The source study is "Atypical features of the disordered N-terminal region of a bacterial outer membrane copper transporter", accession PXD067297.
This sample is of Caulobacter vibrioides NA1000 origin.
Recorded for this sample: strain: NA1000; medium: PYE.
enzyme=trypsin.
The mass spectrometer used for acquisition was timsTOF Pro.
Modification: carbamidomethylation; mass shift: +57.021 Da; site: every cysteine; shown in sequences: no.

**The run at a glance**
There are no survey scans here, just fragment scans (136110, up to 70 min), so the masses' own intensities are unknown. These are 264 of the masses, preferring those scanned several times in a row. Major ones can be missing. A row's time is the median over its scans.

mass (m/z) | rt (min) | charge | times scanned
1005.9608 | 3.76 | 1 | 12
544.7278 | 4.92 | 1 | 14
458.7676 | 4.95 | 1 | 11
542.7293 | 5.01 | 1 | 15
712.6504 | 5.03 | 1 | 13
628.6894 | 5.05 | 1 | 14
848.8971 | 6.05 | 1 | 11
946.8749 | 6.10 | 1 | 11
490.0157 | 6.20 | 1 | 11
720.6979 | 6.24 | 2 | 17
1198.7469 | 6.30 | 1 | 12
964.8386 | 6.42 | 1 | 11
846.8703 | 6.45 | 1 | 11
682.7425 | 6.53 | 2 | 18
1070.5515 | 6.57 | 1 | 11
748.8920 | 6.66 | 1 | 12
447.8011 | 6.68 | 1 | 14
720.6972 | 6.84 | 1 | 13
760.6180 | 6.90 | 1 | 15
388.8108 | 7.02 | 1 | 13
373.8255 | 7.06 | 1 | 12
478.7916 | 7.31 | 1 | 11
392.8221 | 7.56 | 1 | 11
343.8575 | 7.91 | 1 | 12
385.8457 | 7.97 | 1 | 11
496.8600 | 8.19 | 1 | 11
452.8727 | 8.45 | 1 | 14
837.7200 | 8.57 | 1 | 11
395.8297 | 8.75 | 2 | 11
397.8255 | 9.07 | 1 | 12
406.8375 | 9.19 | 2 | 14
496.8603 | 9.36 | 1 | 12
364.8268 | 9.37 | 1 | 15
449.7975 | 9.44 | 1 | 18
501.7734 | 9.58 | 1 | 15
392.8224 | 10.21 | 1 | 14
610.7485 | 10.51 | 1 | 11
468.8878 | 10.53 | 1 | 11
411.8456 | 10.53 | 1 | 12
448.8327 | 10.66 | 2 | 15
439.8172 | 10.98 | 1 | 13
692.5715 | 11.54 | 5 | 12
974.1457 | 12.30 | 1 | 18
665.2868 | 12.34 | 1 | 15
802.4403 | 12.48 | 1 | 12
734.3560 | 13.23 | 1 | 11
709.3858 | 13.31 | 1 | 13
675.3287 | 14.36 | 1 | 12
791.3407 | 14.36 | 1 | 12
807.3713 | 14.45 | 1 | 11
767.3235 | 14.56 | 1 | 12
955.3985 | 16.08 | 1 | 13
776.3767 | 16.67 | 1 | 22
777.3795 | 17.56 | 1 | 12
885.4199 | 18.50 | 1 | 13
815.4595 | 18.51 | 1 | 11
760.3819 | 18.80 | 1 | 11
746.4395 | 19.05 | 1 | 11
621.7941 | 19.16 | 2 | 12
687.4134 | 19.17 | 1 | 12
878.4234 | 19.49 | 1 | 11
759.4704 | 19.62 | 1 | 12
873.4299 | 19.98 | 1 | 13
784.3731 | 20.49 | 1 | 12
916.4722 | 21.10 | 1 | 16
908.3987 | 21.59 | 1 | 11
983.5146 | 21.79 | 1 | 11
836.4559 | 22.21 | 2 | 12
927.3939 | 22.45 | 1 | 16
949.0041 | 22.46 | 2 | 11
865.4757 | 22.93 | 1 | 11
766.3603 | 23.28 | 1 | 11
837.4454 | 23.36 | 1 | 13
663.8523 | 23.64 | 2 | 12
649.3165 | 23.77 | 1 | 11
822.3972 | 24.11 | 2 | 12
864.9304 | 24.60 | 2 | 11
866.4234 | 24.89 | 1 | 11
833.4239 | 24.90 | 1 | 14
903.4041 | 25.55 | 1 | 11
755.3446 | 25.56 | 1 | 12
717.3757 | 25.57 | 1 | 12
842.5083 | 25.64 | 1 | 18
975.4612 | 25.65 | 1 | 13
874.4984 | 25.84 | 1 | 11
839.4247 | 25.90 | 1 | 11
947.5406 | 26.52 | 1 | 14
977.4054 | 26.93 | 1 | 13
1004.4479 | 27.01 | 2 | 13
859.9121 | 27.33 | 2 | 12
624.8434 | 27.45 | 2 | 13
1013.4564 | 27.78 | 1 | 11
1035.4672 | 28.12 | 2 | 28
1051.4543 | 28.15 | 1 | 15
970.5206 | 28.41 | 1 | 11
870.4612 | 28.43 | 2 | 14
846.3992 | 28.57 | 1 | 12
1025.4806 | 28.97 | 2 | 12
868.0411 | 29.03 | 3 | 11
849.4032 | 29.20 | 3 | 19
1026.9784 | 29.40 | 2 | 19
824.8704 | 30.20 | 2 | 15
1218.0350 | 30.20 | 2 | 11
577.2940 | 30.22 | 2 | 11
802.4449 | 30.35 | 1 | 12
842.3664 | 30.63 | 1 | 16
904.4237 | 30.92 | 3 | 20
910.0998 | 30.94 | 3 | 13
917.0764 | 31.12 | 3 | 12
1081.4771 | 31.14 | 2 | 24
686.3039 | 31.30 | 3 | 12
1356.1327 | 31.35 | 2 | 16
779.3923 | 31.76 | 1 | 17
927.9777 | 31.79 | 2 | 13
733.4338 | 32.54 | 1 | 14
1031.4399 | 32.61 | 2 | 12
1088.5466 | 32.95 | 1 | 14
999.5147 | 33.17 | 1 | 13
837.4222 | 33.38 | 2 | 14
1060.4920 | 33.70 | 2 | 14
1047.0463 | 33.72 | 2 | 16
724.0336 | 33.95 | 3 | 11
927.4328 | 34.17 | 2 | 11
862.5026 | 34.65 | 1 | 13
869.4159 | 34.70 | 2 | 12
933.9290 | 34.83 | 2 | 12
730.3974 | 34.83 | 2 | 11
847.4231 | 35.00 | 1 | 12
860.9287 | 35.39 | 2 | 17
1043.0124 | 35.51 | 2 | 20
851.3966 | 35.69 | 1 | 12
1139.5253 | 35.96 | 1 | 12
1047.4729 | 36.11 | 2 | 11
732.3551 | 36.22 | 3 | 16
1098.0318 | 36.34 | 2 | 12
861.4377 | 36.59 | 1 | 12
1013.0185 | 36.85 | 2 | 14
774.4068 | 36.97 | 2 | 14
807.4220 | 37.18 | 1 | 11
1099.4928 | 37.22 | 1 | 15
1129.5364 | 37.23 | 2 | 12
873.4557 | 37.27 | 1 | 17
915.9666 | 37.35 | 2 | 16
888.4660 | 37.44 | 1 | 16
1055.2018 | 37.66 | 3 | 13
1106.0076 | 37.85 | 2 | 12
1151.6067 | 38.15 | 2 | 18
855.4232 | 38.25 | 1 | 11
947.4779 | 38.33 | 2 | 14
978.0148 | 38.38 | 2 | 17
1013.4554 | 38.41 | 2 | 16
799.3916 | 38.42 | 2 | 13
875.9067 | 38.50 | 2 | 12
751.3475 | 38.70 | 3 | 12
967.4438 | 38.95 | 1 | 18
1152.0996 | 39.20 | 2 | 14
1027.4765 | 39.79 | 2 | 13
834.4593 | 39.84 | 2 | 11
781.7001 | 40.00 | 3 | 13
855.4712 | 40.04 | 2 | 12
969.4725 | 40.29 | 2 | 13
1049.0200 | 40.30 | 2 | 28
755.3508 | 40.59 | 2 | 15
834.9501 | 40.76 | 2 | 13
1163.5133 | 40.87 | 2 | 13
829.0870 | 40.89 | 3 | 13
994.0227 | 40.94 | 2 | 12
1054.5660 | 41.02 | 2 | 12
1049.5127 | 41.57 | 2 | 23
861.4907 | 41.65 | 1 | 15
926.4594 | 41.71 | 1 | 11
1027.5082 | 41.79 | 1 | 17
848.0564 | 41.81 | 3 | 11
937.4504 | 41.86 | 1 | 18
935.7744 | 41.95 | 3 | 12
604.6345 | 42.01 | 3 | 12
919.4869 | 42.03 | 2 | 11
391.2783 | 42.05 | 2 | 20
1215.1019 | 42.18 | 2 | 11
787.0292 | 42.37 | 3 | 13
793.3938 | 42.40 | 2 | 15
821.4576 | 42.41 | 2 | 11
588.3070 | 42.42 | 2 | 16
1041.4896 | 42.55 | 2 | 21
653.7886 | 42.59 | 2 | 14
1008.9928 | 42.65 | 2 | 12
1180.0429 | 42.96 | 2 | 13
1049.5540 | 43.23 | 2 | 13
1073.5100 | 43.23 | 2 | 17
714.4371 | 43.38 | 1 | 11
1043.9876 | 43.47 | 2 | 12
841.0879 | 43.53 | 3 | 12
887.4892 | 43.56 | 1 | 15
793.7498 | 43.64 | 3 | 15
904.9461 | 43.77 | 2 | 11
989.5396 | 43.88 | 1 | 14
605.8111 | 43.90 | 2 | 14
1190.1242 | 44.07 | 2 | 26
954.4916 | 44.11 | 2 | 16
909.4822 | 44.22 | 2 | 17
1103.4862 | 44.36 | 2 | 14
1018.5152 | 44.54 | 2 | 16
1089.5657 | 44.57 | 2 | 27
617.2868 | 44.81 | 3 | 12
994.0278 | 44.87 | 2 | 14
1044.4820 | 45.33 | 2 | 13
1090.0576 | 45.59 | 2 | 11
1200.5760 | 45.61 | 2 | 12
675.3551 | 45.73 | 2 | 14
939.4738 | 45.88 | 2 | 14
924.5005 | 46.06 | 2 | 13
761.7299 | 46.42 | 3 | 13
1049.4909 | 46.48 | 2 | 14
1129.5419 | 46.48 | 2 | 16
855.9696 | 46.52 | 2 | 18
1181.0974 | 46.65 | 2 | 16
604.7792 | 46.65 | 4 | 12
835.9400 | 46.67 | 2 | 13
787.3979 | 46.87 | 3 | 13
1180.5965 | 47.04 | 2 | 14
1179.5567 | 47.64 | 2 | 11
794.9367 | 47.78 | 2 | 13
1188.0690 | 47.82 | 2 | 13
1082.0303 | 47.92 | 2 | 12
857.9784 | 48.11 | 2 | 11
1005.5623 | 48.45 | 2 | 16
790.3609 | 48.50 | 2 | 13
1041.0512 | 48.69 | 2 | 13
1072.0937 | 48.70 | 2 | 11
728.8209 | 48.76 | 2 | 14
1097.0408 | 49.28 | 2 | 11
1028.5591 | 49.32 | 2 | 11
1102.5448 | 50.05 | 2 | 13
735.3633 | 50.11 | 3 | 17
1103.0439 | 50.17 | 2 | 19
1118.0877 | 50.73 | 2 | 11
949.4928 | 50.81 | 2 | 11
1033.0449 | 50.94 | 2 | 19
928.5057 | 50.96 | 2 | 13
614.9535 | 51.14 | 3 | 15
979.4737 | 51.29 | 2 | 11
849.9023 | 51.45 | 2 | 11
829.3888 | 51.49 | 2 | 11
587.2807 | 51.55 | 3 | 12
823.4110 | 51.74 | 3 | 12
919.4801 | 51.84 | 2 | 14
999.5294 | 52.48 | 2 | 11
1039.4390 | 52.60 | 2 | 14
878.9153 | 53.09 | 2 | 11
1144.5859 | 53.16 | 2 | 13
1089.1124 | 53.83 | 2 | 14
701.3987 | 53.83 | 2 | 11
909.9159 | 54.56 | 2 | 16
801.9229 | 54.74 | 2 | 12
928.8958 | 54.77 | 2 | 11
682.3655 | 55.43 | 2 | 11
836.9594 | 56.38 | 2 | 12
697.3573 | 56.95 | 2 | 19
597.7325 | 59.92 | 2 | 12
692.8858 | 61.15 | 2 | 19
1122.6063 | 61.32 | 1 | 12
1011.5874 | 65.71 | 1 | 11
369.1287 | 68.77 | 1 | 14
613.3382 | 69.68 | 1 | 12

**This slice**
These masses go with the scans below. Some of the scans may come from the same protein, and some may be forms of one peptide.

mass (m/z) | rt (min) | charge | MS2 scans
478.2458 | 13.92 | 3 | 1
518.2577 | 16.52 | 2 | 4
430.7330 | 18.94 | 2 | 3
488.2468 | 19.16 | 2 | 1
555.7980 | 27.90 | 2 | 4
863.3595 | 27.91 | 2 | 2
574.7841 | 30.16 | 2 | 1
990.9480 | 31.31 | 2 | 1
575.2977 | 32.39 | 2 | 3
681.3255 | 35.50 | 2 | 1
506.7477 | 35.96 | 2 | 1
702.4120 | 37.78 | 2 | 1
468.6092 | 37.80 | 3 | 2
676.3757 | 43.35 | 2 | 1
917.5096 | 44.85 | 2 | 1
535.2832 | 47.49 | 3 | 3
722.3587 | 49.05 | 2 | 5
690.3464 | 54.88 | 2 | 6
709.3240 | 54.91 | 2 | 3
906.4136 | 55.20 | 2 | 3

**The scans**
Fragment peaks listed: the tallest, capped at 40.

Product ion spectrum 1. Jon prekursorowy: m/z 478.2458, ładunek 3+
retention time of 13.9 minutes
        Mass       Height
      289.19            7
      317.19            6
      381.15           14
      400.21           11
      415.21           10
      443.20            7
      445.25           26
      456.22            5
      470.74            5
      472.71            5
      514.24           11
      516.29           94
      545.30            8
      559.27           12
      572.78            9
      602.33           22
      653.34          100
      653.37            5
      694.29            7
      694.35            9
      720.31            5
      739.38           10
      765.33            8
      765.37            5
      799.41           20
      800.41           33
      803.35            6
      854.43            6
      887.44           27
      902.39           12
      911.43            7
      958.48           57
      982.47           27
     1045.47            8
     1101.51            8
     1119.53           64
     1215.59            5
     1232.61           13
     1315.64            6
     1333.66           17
Hits:
#1 VTIHAGDHGAGQAAK (very strong, 99%)
From: 3-hydroxyisobutyrate dehydrogenase (CCNA_01416, A0A0H3C9B4)
Explained peaks:
289.19  y3
381.15  internal HAGD
456.22  y10^2
545.30  y6
572.78  b12^2
602.33  y7
694.35  b7
739.38  y8
911.43  y10
982.47  y11
1101.51  y12-18
1119.53  y12
1215.59  b13
1232.61  y13
1315.64  y14-18
1333.66  y14

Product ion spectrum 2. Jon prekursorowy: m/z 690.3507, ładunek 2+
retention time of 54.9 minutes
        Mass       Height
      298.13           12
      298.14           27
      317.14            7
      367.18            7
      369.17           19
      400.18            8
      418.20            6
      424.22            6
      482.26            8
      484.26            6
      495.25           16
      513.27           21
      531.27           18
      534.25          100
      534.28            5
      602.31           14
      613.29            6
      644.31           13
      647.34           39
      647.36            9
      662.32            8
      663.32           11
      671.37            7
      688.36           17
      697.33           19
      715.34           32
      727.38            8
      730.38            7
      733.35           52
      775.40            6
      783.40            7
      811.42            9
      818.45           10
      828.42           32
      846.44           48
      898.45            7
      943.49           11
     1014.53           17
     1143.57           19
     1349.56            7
Hits:
#1 TGSATLMALPAEAF (very strong, 99%)
From: 3-methylmercaptopropionyl-CoA dehydrogenase (CCNA_00078, A0A0H3C3Q3)
Explained peaks:
298.14  internal PAE
317.14  b4
369.17  internal PAEA
400.18  b5-18
418.20  b5
513.27  b6-18
531.27  b6
534.25  y5
644.31  b7-18
647.34  y6
662.32  b7
715.34  b8-18
733.35  b8
828.42  b9-18
846.44  b9
943.49  b10
1014.53  b11
1143.57  b12

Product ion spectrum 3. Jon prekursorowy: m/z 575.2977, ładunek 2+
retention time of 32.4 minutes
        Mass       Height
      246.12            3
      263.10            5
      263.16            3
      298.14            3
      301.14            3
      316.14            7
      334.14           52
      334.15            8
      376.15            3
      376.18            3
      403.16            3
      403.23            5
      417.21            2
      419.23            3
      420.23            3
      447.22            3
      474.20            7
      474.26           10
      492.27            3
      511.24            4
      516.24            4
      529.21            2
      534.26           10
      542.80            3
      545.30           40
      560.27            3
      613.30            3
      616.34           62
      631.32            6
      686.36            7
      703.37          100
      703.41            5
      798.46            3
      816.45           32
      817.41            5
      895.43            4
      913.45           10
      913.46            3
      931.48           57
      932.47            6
Hits:
#1 AFDLSAAAVER (very strong, 99%)
From: 3-hydroxyisobutyrate dehydrogenase (CCNA_01416, A0A0H3C9B4)
Explained peaks:
263.10  internal FD
334.14  b3
403.23  y3
447.22  b4
474.26  y4
516.24  b5-18
534.26  b5
545.30  y5
616.34  y6
686.36  y7-17
703.37  y7
798.46  y8-18
816.45  y8
913.46  y9-18
931.48  y9

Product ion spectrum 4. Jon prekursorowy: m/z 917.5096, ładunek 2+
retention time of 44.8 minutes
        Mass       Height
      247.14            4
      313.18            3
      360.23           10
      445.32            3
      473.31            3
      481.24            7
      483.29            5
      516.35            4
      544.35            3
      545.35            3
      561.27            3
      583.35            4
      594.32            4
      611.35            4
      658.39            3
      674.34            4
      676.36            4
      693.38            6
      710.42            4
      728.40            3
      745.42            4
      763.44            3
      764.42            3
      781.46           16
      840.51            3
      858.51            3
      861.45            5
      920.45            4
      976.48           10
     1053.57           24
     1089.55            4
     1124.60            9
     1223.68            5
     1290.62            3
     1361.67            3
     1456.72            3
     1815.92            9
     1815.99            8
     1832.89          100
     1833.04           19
Hits:
#1 QGLQALVAPPAGLTQVDR (weak, 60%)
#2 other (weak, 40%)
From: Type II secretion system core protein G (CCNA_00175, A0A0H3C653), if the peptide is right
Explained peaks:
481.24  b5-17
583.35  a6
594.32  b6-17
611.35  b6
693.38  b7-17
710.42  b7
763.44  b8-18
764.42  b8-17
781.46  b8
1053.57  y10
1124.60  y11
1223.68  y12

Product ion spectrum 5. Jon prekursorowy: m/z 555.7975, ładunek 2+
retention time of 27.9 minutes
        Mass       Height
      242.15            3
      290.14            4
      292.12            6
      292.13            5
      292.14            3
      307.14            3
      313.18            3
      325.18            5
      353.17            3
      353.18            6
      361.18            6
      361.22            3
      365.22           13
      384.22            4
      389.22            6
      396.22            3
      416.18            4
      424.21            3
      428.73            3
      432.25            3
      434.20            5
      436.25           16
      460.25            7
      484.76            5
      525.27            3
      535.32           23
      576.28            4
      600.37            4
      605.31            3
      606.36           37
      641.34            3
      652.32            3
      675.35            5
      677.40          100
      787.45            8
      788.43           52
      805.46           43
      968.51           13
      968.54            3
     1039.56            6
Hits:
#1 AAYQAAVAFAK (very strong, 99%)
From: 3-methylmercaptopropionyl-CoA dehydrogenase (CCNA_00078, A0A0H3C3Q3)
Explained peaks:
365.22  y3
389.22  internal AVAF
434.20  b4
436.25  y4
484.76  y9^2
535.32  y5
576.28  b6
606.36  y6
675.35  b7
677.40  y7
788.43  y8-17
805.46  y8
968.51  y9
1039.56  y10

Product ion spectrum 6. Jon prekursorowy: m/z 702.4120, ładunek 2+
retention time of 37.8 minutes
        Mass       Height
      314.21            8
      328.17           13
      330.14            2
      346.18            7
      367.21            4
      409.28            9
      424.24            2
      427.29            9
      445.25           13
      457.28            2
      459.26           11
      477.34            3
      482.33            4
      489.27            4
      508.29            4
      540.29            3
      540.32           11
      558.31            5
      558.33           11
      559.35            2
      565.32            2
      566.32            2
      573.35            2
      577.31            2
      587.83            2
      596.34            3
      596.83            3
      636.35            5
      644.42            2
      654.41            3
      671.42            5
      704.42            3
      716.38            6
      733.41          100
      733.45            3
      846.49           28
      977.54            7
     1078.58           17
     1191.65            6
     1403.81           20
Hits:
#1 IVITMLPAGPHVR (very strong, 99%)
From: 3-hydroxyisobutyrate dehydrogenase (CCNA_01416, A0A0H3C9B4)
Explained peaks:
314.21  internal VIT
328.17  internal ITM-18
346.18  internal ITM
367.21  y7^2
409.28  b4-18
427.29  b4
445.25  internal VITM
489.27  y9^2
508.29  y4
540.32  b5-18
558.33  b5
565.32  y5
587.83  y11-17^2
596.34  y11^2
596.83  y11^2 13C
636.35  y6
671.42  b6
716.38  y7-17
733.41  y7
846.49  y8
977.54  y9
1078.58  y10
1191.65  y11
1403.81  precursor

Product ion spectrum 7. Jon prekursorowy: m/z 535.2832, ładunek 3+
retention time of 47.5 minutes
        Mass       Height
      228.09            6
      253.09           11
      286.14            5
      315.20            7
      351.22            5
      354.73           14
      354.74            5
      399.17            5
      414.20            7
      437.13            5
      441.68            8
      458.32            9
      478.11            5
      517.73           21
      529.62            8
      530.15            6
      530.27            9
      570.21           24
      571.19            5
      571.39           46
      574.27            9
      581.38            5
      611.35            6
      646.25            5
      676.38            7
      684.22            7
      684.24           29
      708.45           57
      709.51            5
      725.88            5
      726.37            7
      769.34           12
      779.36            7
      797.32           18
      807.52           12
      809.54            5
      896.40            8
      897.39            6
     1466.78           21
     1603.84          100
Hits:
#1 HDMADNIVHLVLAR (very strong, 99%)
From: 3-methylmercaptopropionyl-CoA dehydrogenase (CCNA_00078, A0A0H3C3Q3)
Explained peaks:
253.09  b2
354.73  y6^2
399.17  b7^2
414.20  internal ADNI
570.21  b5
571.39  y5
676.38  y12^2
684.24  b6
708.45  y6
797.32  b7
807.52  y7
896.40  b8
1466.78  y13
1603.84  precursor

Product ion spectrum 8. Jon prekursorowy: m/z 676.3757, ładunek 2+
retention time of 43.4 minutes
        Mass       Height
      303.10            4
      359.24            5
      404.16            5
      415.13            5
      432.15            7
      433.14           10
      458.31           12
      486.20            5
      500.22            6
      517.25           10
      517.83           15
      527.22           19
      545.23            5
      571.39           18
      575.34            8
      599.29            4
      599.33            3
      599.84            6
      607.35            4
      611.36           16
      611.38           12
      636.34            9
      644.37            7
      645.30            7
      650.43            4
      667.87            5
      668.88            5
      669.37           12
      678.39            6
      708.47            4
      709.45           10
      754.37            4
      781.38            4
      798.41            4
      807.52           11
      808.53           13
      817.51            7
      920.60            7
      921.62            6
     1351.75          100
Against scan 7, the neutral mass is about 252.09 Da lighter. Recurring here: that scan's y5 and y7. Moved by the same mass: that scan's b6 to 432.15 (b4 here), b7 to 545.23 (b5 here).
Hits:
#1 MADNIVHLVLAR (very strong, 99%)
From: 3-methylmercaptopropionyl-CoA dehydrogenase (CCNA_00078, A0A0H3C3Q3)
Explained peaks:
359.24  y3
404.16  a4
415.13  b4-17
432.15  b4
458.31  y4
517.83  y9^2
527.22  b5-18
545.23  b5
571.39  y5
575.34  y10^2
667.87  precursor-17^2
781.38  b7
807.52  y7
920.60  y8
1351.75  precursor

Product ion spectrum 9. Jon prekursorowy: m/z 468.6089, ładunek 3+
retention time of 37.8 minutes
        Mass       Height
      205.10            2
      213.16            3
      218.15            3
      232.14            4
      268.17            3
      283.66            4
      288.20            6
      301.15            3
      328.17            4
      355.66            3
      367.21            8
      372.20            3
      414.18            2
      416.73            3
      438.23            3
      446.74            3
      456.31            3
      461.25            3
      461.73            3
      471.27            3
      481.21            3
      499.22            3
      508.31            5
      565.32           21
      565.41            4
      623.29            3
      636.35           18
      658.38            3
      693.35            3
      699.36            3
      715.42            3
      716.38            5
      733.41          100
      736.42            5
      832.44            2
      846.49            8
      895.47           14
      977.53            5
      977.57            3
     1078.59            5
The same neutral mass as scan 6, in a different charge state and at about the same time. The peaks in common include that scan's y5, y6, y7, y7^2, y8, y9 and y10.
Hits:
#1 IVITMLPAGPHVR (very strong, 99%)
From: 3-hydroxyisobutyrate dehydrogenase (CCNA_01416, A0A0H3C9B4)
Explained peaks:
367.21  y7^2
508.31  y4
565.32  y5
636.35  y6
716.38  y7-17
733.41  y7
846.49  y8
977.53  y9
1078.59  y10

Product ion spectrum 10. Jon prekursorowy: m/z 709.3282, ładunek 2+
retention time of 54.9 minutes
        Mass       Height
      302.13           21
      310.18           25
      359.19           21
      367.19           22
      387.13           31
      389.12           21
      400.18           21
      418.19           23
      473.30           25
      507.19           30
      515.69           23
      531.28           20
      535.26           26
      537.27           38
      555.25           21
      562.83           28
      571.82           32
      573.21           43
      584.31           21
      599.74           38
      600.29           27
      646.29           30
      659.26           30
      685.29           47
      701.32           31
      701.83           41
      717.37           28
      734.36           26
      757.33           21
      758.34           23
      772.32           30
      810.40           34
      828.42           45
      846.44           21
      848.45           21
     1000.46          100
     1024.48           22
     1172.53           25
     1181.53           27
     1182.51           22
Hits:
#1 TGSATLMALPAEAF with a potassium ion in place of a proton (+37.956 Da); the site is not settled (weak, 40%)
#2 other (weak, 60%)
From: 3-methylmercaptopropionyl-CoA dehydrogenase (CCNA_00078, A0A0H3C3Q3), if the peptide is right
Explained peaks:
400.18  b5-18
418.19  b5
531.28  b6
685.29  y6
828.42  b9-18
846.44  b9
1000.46  y9
1172.53  y11
1181.53  b12

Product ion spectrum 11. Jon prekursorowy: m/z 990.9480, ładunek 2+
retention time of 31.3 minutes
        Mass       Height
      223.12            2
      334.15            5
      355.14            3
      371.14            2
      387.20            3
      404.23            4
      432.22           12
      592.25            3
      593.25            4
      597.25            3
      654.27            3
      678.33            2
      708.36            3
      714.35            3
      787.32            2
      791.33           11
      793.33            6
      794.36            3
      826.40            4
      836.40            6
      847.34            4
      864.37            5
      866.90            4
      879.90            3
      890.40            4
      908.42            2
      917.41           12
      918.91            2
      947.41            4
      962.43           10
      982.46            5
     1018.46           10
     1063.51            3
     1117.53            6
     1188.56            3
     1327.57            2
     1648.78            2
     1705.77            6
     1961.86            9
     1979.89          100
Hits:
#1 GFQVCSNAVQVHGGSGFTE (very strong, 99%)
From: 3-methylmercaptopropionyl-CoA dehydrogenase (CCNA_00078, A0A0H3C3Q3)
Explained peaks:
404.23  a4
432.22  b4
592.25  b5
597.25  y6
654.27  y7
791.33  y8
793.33  b7
847.34  b8-17
864.37  b8
866.90  b17^2
879.90  y17-18^2
890.40  y9
908.42  b18-18^2
917.41  b18^2
962.43  y18^2
1018.46  y10
1117.53  y11
1188.56  y12

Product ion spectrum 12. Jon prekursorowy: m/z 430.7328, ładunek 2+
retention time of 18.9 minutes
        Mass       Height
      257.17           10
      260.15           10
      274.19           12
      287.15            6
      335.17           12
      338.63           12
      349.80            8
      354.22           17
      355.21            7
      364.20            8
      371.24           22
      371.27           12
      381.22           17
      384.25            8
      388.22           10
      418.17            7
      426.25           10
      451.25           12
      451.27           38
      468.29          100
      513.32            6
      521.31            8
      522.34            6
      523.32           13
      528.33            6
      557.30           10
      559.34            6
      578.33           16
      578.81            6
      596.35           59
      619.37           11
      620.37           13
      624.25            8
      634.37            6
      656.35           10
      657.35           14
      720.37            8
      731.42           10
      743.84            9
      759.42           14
Hits:
#1 TYQPPVR (very strong, 99%)
From: 3-methylmercaptopropionyl-CoA dehydrogenase (CCNA_00078, A0A0H3C3Q3)
Explained peaks:
274.19  y2
371.24  y3
451.27  y4-17
468.29  y4
596.35  y5
759.42  y6

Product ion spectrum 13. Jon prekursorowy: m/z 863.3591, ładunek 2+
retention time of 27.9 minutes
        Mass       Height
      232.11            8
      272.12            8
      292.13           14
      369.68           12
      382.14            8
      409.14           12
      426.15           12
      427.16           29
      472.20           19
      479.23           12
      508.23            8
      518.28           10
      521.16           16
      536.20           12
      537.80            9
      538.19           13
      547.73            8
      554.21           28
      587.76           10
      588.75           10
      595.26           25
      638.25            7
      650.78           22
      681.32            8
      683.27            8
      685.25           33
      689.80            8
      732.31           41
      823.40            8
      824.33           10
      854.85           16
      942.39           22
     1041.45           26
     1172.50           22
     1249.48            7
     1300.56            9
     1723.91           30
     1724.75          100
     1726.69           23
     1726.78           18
Hits:
#1 MGIHGNATCVMQYDE (strong, 85%)
#2 other (very weak, 15%)
From: 3-methylmercaptopropionyl-CoA dehydrogenase (CCNA_00078, A0A0H3C3Q3)
Explained peaks:
426.15  y3
536.20  y4-18
554.21  y4
650.78  b12^2
681.32  b7
685.25  y5
732.31  b13^2
942.39  b9
1041.45  b10
1172.50  b11
1300.56  b12

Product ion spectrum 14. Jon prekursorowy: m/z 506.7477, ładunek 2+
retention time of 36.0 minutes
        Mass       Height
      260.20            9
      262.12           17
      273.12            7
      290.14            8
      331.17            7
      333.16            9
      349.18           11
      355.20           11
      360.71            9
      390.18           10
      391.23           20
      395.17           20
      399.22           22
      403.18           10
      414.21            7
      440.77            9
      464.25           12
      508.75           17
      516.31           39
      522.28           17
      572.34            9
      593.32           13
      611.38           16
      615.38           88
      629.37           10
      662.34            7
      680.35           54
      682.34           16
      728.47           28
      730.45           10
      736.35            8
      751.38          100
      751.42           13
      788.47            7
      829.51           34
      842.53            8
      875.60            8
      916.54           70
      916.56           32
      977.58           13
Hits:
#1 GGFASAMMLK (very strong, 99%)
From: 3-hydroxyisobutyrate dehydrogenase (CCNA_01416, A0A0H3C9B4)
Explained peaks:
262.12  b3
333.16  b4
391.23  y3
522.28  y4
593.32  y5
662.34  y6-18
680.35  y6
751.38  y7

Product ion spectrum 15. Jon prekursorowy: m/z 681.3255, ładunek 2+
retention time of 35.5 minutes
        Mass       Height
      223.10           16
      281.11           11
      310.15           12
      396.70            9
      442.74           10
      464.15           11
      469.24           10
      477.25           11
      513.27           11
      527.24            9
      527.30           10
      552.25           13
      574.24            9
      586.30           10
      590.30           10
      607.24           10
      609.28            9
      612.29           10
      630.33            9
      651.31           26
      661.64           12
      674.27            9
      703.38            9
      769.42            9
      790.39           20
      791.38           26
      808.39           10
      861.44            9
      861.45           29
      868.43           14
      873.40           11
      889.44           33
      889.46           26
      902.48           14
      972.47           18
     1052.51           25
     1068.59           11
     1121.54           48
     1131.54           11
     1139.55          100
Hits:
#1 APGAHGAIDVYSFG (moderate, 65%)
#2 other (very weak, 35%)
From: Type II secretion system core protein G (CCNA_00175, A0A0H3C653), if the peptide is right
Explained peaks:
790.39  b9
889.46  b10
1052.51  b11
1121.54  b12-18
1139.55  b12

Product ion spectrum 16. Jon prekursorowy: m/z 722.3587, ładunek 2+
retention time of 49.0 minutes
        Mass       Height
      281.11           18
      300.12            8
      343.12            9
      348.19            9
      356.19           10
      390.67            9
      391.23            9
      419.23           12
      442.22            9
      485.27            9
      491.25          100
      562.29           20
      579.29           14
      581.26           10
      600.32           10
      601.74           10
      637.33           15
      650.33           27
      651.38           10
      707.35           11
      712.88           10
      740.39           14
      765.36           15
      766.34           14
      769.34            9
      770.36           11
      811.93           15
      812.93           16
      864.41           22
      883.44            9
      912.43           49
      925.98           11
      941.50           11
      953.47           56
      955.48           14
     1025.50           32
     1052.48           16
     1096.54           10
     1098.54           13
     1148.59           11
Hits:
#1 ALYALFDANGFGGK (strong, 90%)
From: 3-hydroxyisobutyrate dehydrogenase (CCNA_01416, A0A0H3C9B4)
Explained peaks:
348.19  b3
391.23  a4
419.23  b4
579.29  y6
650.33  y7
765.36  y8
912.43  y9
1025.50  y10
1096.54  y11

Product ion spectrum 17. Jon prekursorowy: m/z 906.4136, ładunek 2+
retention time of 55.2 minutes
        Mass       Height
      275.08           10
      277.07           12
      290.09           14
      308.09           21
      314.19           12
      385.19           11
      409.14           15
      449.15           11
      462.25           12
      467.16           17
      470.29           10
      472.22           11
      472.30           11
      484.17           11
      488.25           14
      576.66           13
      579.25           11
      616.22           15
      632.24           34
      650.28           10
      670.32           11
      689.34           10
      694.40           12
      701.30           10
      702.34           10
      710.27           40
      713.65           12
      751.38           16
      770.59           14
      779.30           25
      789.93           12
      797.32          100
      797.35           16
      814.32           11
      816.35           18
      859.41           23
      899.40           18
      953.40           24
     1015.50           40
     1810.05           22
Hits:
#1 ICNNMLLGVSMLGTCE (strong, 90%)
From: 3-hydroxyisobutyrate dehydrogenase (CCNA_01416, A0A0H3C9B4)
Explained peaks:
308.09  y2
409.14  y3
579.25  y5
616.22  b5-17
710.27  y6
779.30  y7-18
797.32  y7
859.41  b7
899.40  b8-17
953.40  y9
1015.50  b9

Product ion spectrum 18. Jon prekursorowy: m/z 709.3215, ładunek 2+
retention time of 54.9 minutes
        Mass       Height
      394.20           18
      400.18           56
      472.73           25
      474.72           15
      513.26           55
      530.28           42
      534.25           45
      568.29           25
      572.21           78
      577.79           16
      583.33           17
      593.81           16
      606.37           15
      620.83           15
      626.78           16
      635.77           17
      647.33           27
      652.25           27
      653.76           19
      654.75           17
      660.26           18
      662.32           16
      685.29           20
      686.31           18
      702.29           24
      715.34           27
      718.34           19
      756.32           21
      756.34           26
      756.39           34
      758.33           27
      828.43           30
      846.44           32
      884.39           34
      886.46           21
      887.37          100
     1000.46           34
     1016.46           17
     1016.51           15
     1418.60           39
Hits:
#1 TGSATLMALPAEAF and a potassium ion in place of a proton (+37.956 Da), position not fixed by the fragments (weak, 40%)
#2 other (weak, 60%)
From: 3-methylmercaptopropionyl-CoA dehydrogenase (CCNA_00078, A0A0H3C3Q3), if the peptide is right
Explained peaks:
400.18  b5-18
513.26  b6-18
572.21  y5
662.32  b7
685.29  y6
715.34  b8-18
756.34  y7
828.43  b9-18
846.44  b9
887.37  y8
1000.46  y9

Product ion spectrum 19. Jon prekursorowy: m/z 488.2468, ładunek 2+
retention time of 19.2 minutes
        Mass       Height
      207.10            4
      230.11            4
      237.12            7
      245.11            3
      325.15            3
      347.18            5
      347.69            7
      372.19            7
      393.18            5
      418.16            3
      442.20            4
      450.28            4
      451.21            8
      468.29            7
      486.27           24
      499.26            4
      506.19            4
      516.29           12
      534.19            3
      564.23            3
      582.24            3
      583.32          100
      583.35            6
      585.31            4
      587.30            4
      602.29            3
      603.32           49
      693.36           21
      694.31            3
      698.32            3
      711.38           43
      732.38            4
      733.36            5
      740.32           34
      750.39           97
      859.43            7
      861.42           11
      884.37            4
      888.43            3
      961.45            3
Hits:
#1 TYQPPVRD (weak, 50%)
#2 other (weak, 50%)
From: 3-methylmercaptopropionyl-CoA dehydrogenase (CCNA_00078, A0A0H3C3Q3), if the peptide is right
Explained peaks:
347.18  y6-18^2
347.69  y6-17^2
372.19  y3-17
393.18  b3
486.27  y4
583.32  y5
693.36  y6-18
711.38  y6

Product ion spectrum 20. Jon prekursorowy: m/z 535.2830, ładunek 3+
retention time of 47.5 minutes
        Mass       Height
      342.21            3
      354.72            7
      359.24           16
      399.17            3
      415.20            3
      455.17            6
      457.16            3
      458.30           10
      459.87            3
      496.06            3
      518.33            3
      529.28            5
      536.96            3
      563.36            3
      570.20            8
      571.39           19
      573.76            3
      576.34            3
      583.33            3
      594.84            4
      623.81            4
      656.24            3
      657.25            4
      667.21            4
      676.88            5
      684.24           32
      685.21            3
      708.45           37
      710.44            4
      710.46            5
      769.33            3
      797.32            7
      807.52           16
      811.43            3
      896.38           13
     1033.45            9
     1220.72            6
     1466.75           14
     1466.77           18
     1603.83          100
Same precursor as scan 7 and at about the same time. The peaks in common include scan 7's b7, b7^2, b8, y5, y6, y6^2, y7 and y13.
Hits:
#1 HDMADNIVHLVLAR (very strong, 99%)
From: 3-methylmercaptopropionyl-CoA dehydrogenase (CCNA_00078, A0A0H3C3Q3)
Explained peaks:
342.21  y3-17
354.72  y6^2
359.24  y3
399.17  b7^2
455.17  b4
458.30  y4
529.28  precursor-18^3
570.20  b5
571.39  y5
573.76  b10^2
656.24  a6
667.21  b6-17
684.24  b6
708.45  y6
769.33  a7
797.32  b7
807.52  y7
896.38  b8
1033.45  b9
1220.72  y11
1466.77  y13
1603.83  precursor

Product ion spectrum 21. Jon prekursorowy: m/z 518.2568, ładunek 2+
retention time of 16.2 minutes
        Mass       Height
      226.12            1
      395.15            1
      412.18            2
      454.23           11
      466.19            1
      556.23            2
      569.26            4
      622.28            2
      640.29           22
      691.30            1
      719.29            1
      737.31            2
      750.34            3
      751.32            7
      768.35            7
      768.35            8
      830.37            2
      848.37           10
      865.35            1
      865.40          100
Hits:
#1 AVPQADGSYK (very strong, 99%)
From: 3-methylmercaptopropionyl-CoA dehydrogenase (CCNA_00078, A0A0H3C3Q3)
Explained peaks:
226.12  internal PQ
412.18  internal PQAD
454.23  y4
556.23  internal PQADGS
569.26  y5
622.28  b7-17
640.29  y6
750.34  y7-18
751.32  y7-17
768.35  y7
848.37  y8-17
865.40  y8

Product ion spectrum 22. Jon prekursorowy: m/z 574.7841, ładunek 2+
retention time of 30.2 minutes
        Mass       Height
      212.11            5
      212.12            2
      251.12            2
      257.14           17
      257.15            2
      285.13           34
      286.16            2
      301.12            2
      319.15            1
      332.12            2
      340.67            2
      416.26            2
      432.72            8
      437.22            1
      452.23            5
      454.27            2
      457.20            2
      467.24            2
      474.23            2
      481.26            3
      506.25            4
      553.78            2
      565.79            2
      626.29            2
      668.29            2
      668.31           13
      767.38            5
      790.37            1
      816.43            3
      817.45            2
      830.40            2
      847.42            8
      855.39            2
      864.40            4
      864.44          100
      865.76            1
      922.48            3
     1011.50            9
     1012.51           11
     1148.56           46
Hits:
#1 HFPVSQFMR (very strong, 98%)
From: 3-methylmercaptopropionyl-CoA dehydrogenase (CCNA_00078, A0A0H3C3Q3)
Explained peaks:
257.14  a2
285.13  b2
432.72  y7^2
481.26  b4
506.25  y8^2
565.79  precursor-18^2
668.31  y5
767.38  y6
847.42  y7-17
864.44  y7
1011.50  y8
1012.51  y8 13C
1148.56  precursor

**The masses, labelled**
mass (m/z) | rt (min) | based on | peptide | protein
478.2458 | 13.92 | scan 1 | VTIHAGDHGAGQAAK | 3-hydroxyisobutyrate dehydrogenase (A0A0H3C9B4)
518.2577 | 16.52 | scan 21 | AVPQADGSYK | 3-methylmercaptopropionyl-CoA dehydrogenase (A0A0H3C3Q3)
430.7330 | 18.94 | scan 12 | TYQPPVR | 3-methylmercaptopropionyl-CoA dehydrogenase (A0A0H3C3Q3)
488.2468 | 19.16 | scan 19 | TYQPPVRD (only a guess) | 3-methylmercaptopropionyl-CoA dehydrogenase (A0A0H3C3Q3), if the peptide is right
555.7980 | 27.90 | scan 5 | AAYQAAVAFAK | 3-methylmercaptopropionyl-CoA dehydrogenase (A0A0H3C3Q3)
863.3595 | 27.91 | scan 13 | MGIHGNATCVMQYDE | 3-methylmercaptopropionyl-CoA dehydrogenase (A0A0H3C3Q3)
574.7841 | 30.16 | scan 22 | HFPVSQFMR | 3-methylmercaptopropionyl-CoA dehydrogenase (A0A0H3C3Q3)
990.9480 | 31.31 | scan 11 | GFQVCSNAVQVHGGSGFTE | 3-methylmercaptopropionyl-CoA dehydrogenase (A0A0H3C3Q3)
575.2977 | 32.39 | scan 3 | AFDLSAAAVER | 3-hydroxyisobutyrate dehydrogenase (A0A0H3C9B4)
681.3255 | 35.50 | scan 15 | APGAHGAIDVYSFG (uncertain) | Type II secretion system core protein G (A0A0H3C653), if the peptide is right
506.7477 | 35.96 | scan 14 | GGFASAMMLK | 3-hydroxyisobutyrate dehydrogenase (A0A0H3C9B4)
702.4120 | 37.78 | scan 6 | IVITMLPAGPHVR | 3-hydroxyisobutyrate dehydrogenase (A0A0H3C9B4)
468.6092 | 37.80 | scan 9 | IVITMLPAGPHVR | 3-hydroxyisobutyrate dehydrogenase (A0A0H3C9B4)
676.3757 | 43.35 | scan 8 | MADNIVHLVLAR | 3-methylmercaptopropionyl-CoA dehydrogenase (A0A0H3C3Q3)
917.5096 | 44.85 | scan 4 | QGLQALVAPPAGLTQVDR (uncertain) | Type II secretion system core protein G (A0A0H3C653), if the peptide is right
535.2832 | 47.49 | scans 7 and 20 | HDMADNIVHLVLAR | 3-methylmercaptopropionyl-CoA dehydrogenase (A0A0H3C3Q3)
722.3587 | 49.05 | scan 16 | ALYALFDANGFGGK | 3-hydroxyisobutyrate dehydrogenase (A0A0H3C9B4)
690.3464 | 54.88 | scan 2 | TGSATLMALPAEAF | 3-methylmercaptopropionyl-CoA dehydrogenase (A0A0H3C3Q3)
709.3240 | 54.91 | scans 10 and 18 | TGSATLMALPAEAF, carrying a potassium ion in place of a proton (+37.956 Da) at an undetermined site (only a guess) | 3-methylmercaptopropionyl-CoA dehydrogenase (A0A0H3C3Q3), if the peptide is right
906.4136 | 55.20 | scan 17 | ICNNMLLGVSMLGTCE | 3-hydroxyisobutyrate dehydrogenase (A0A0H3C9B4)

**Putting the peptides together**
- Scans 1, 3, 6, 9, 14, 16 and 17: 6 peptides of 3-hydroxyisobutyrate dehydrogenase (CCNA_01416, A0A0H3C9B4). These scans cover residues 29-39, 60-72, 155-185, 235-244 and 268-281 of its 298 residues.
- Scans 2, 5, 7, 8, 11, 12, 13, 20, 21 and 22: 9 peptides of 3-methylmercaptopropionyl-CoA dehydrogenase (CCNA_00078, A0A0H3C3Q3). These scans cover residues 2-8, 181-190, 203-216, 259-273, 310-320, 406-433 and 584-597 of its 597 residues. Scans 10, 18 and 19 may belong here too.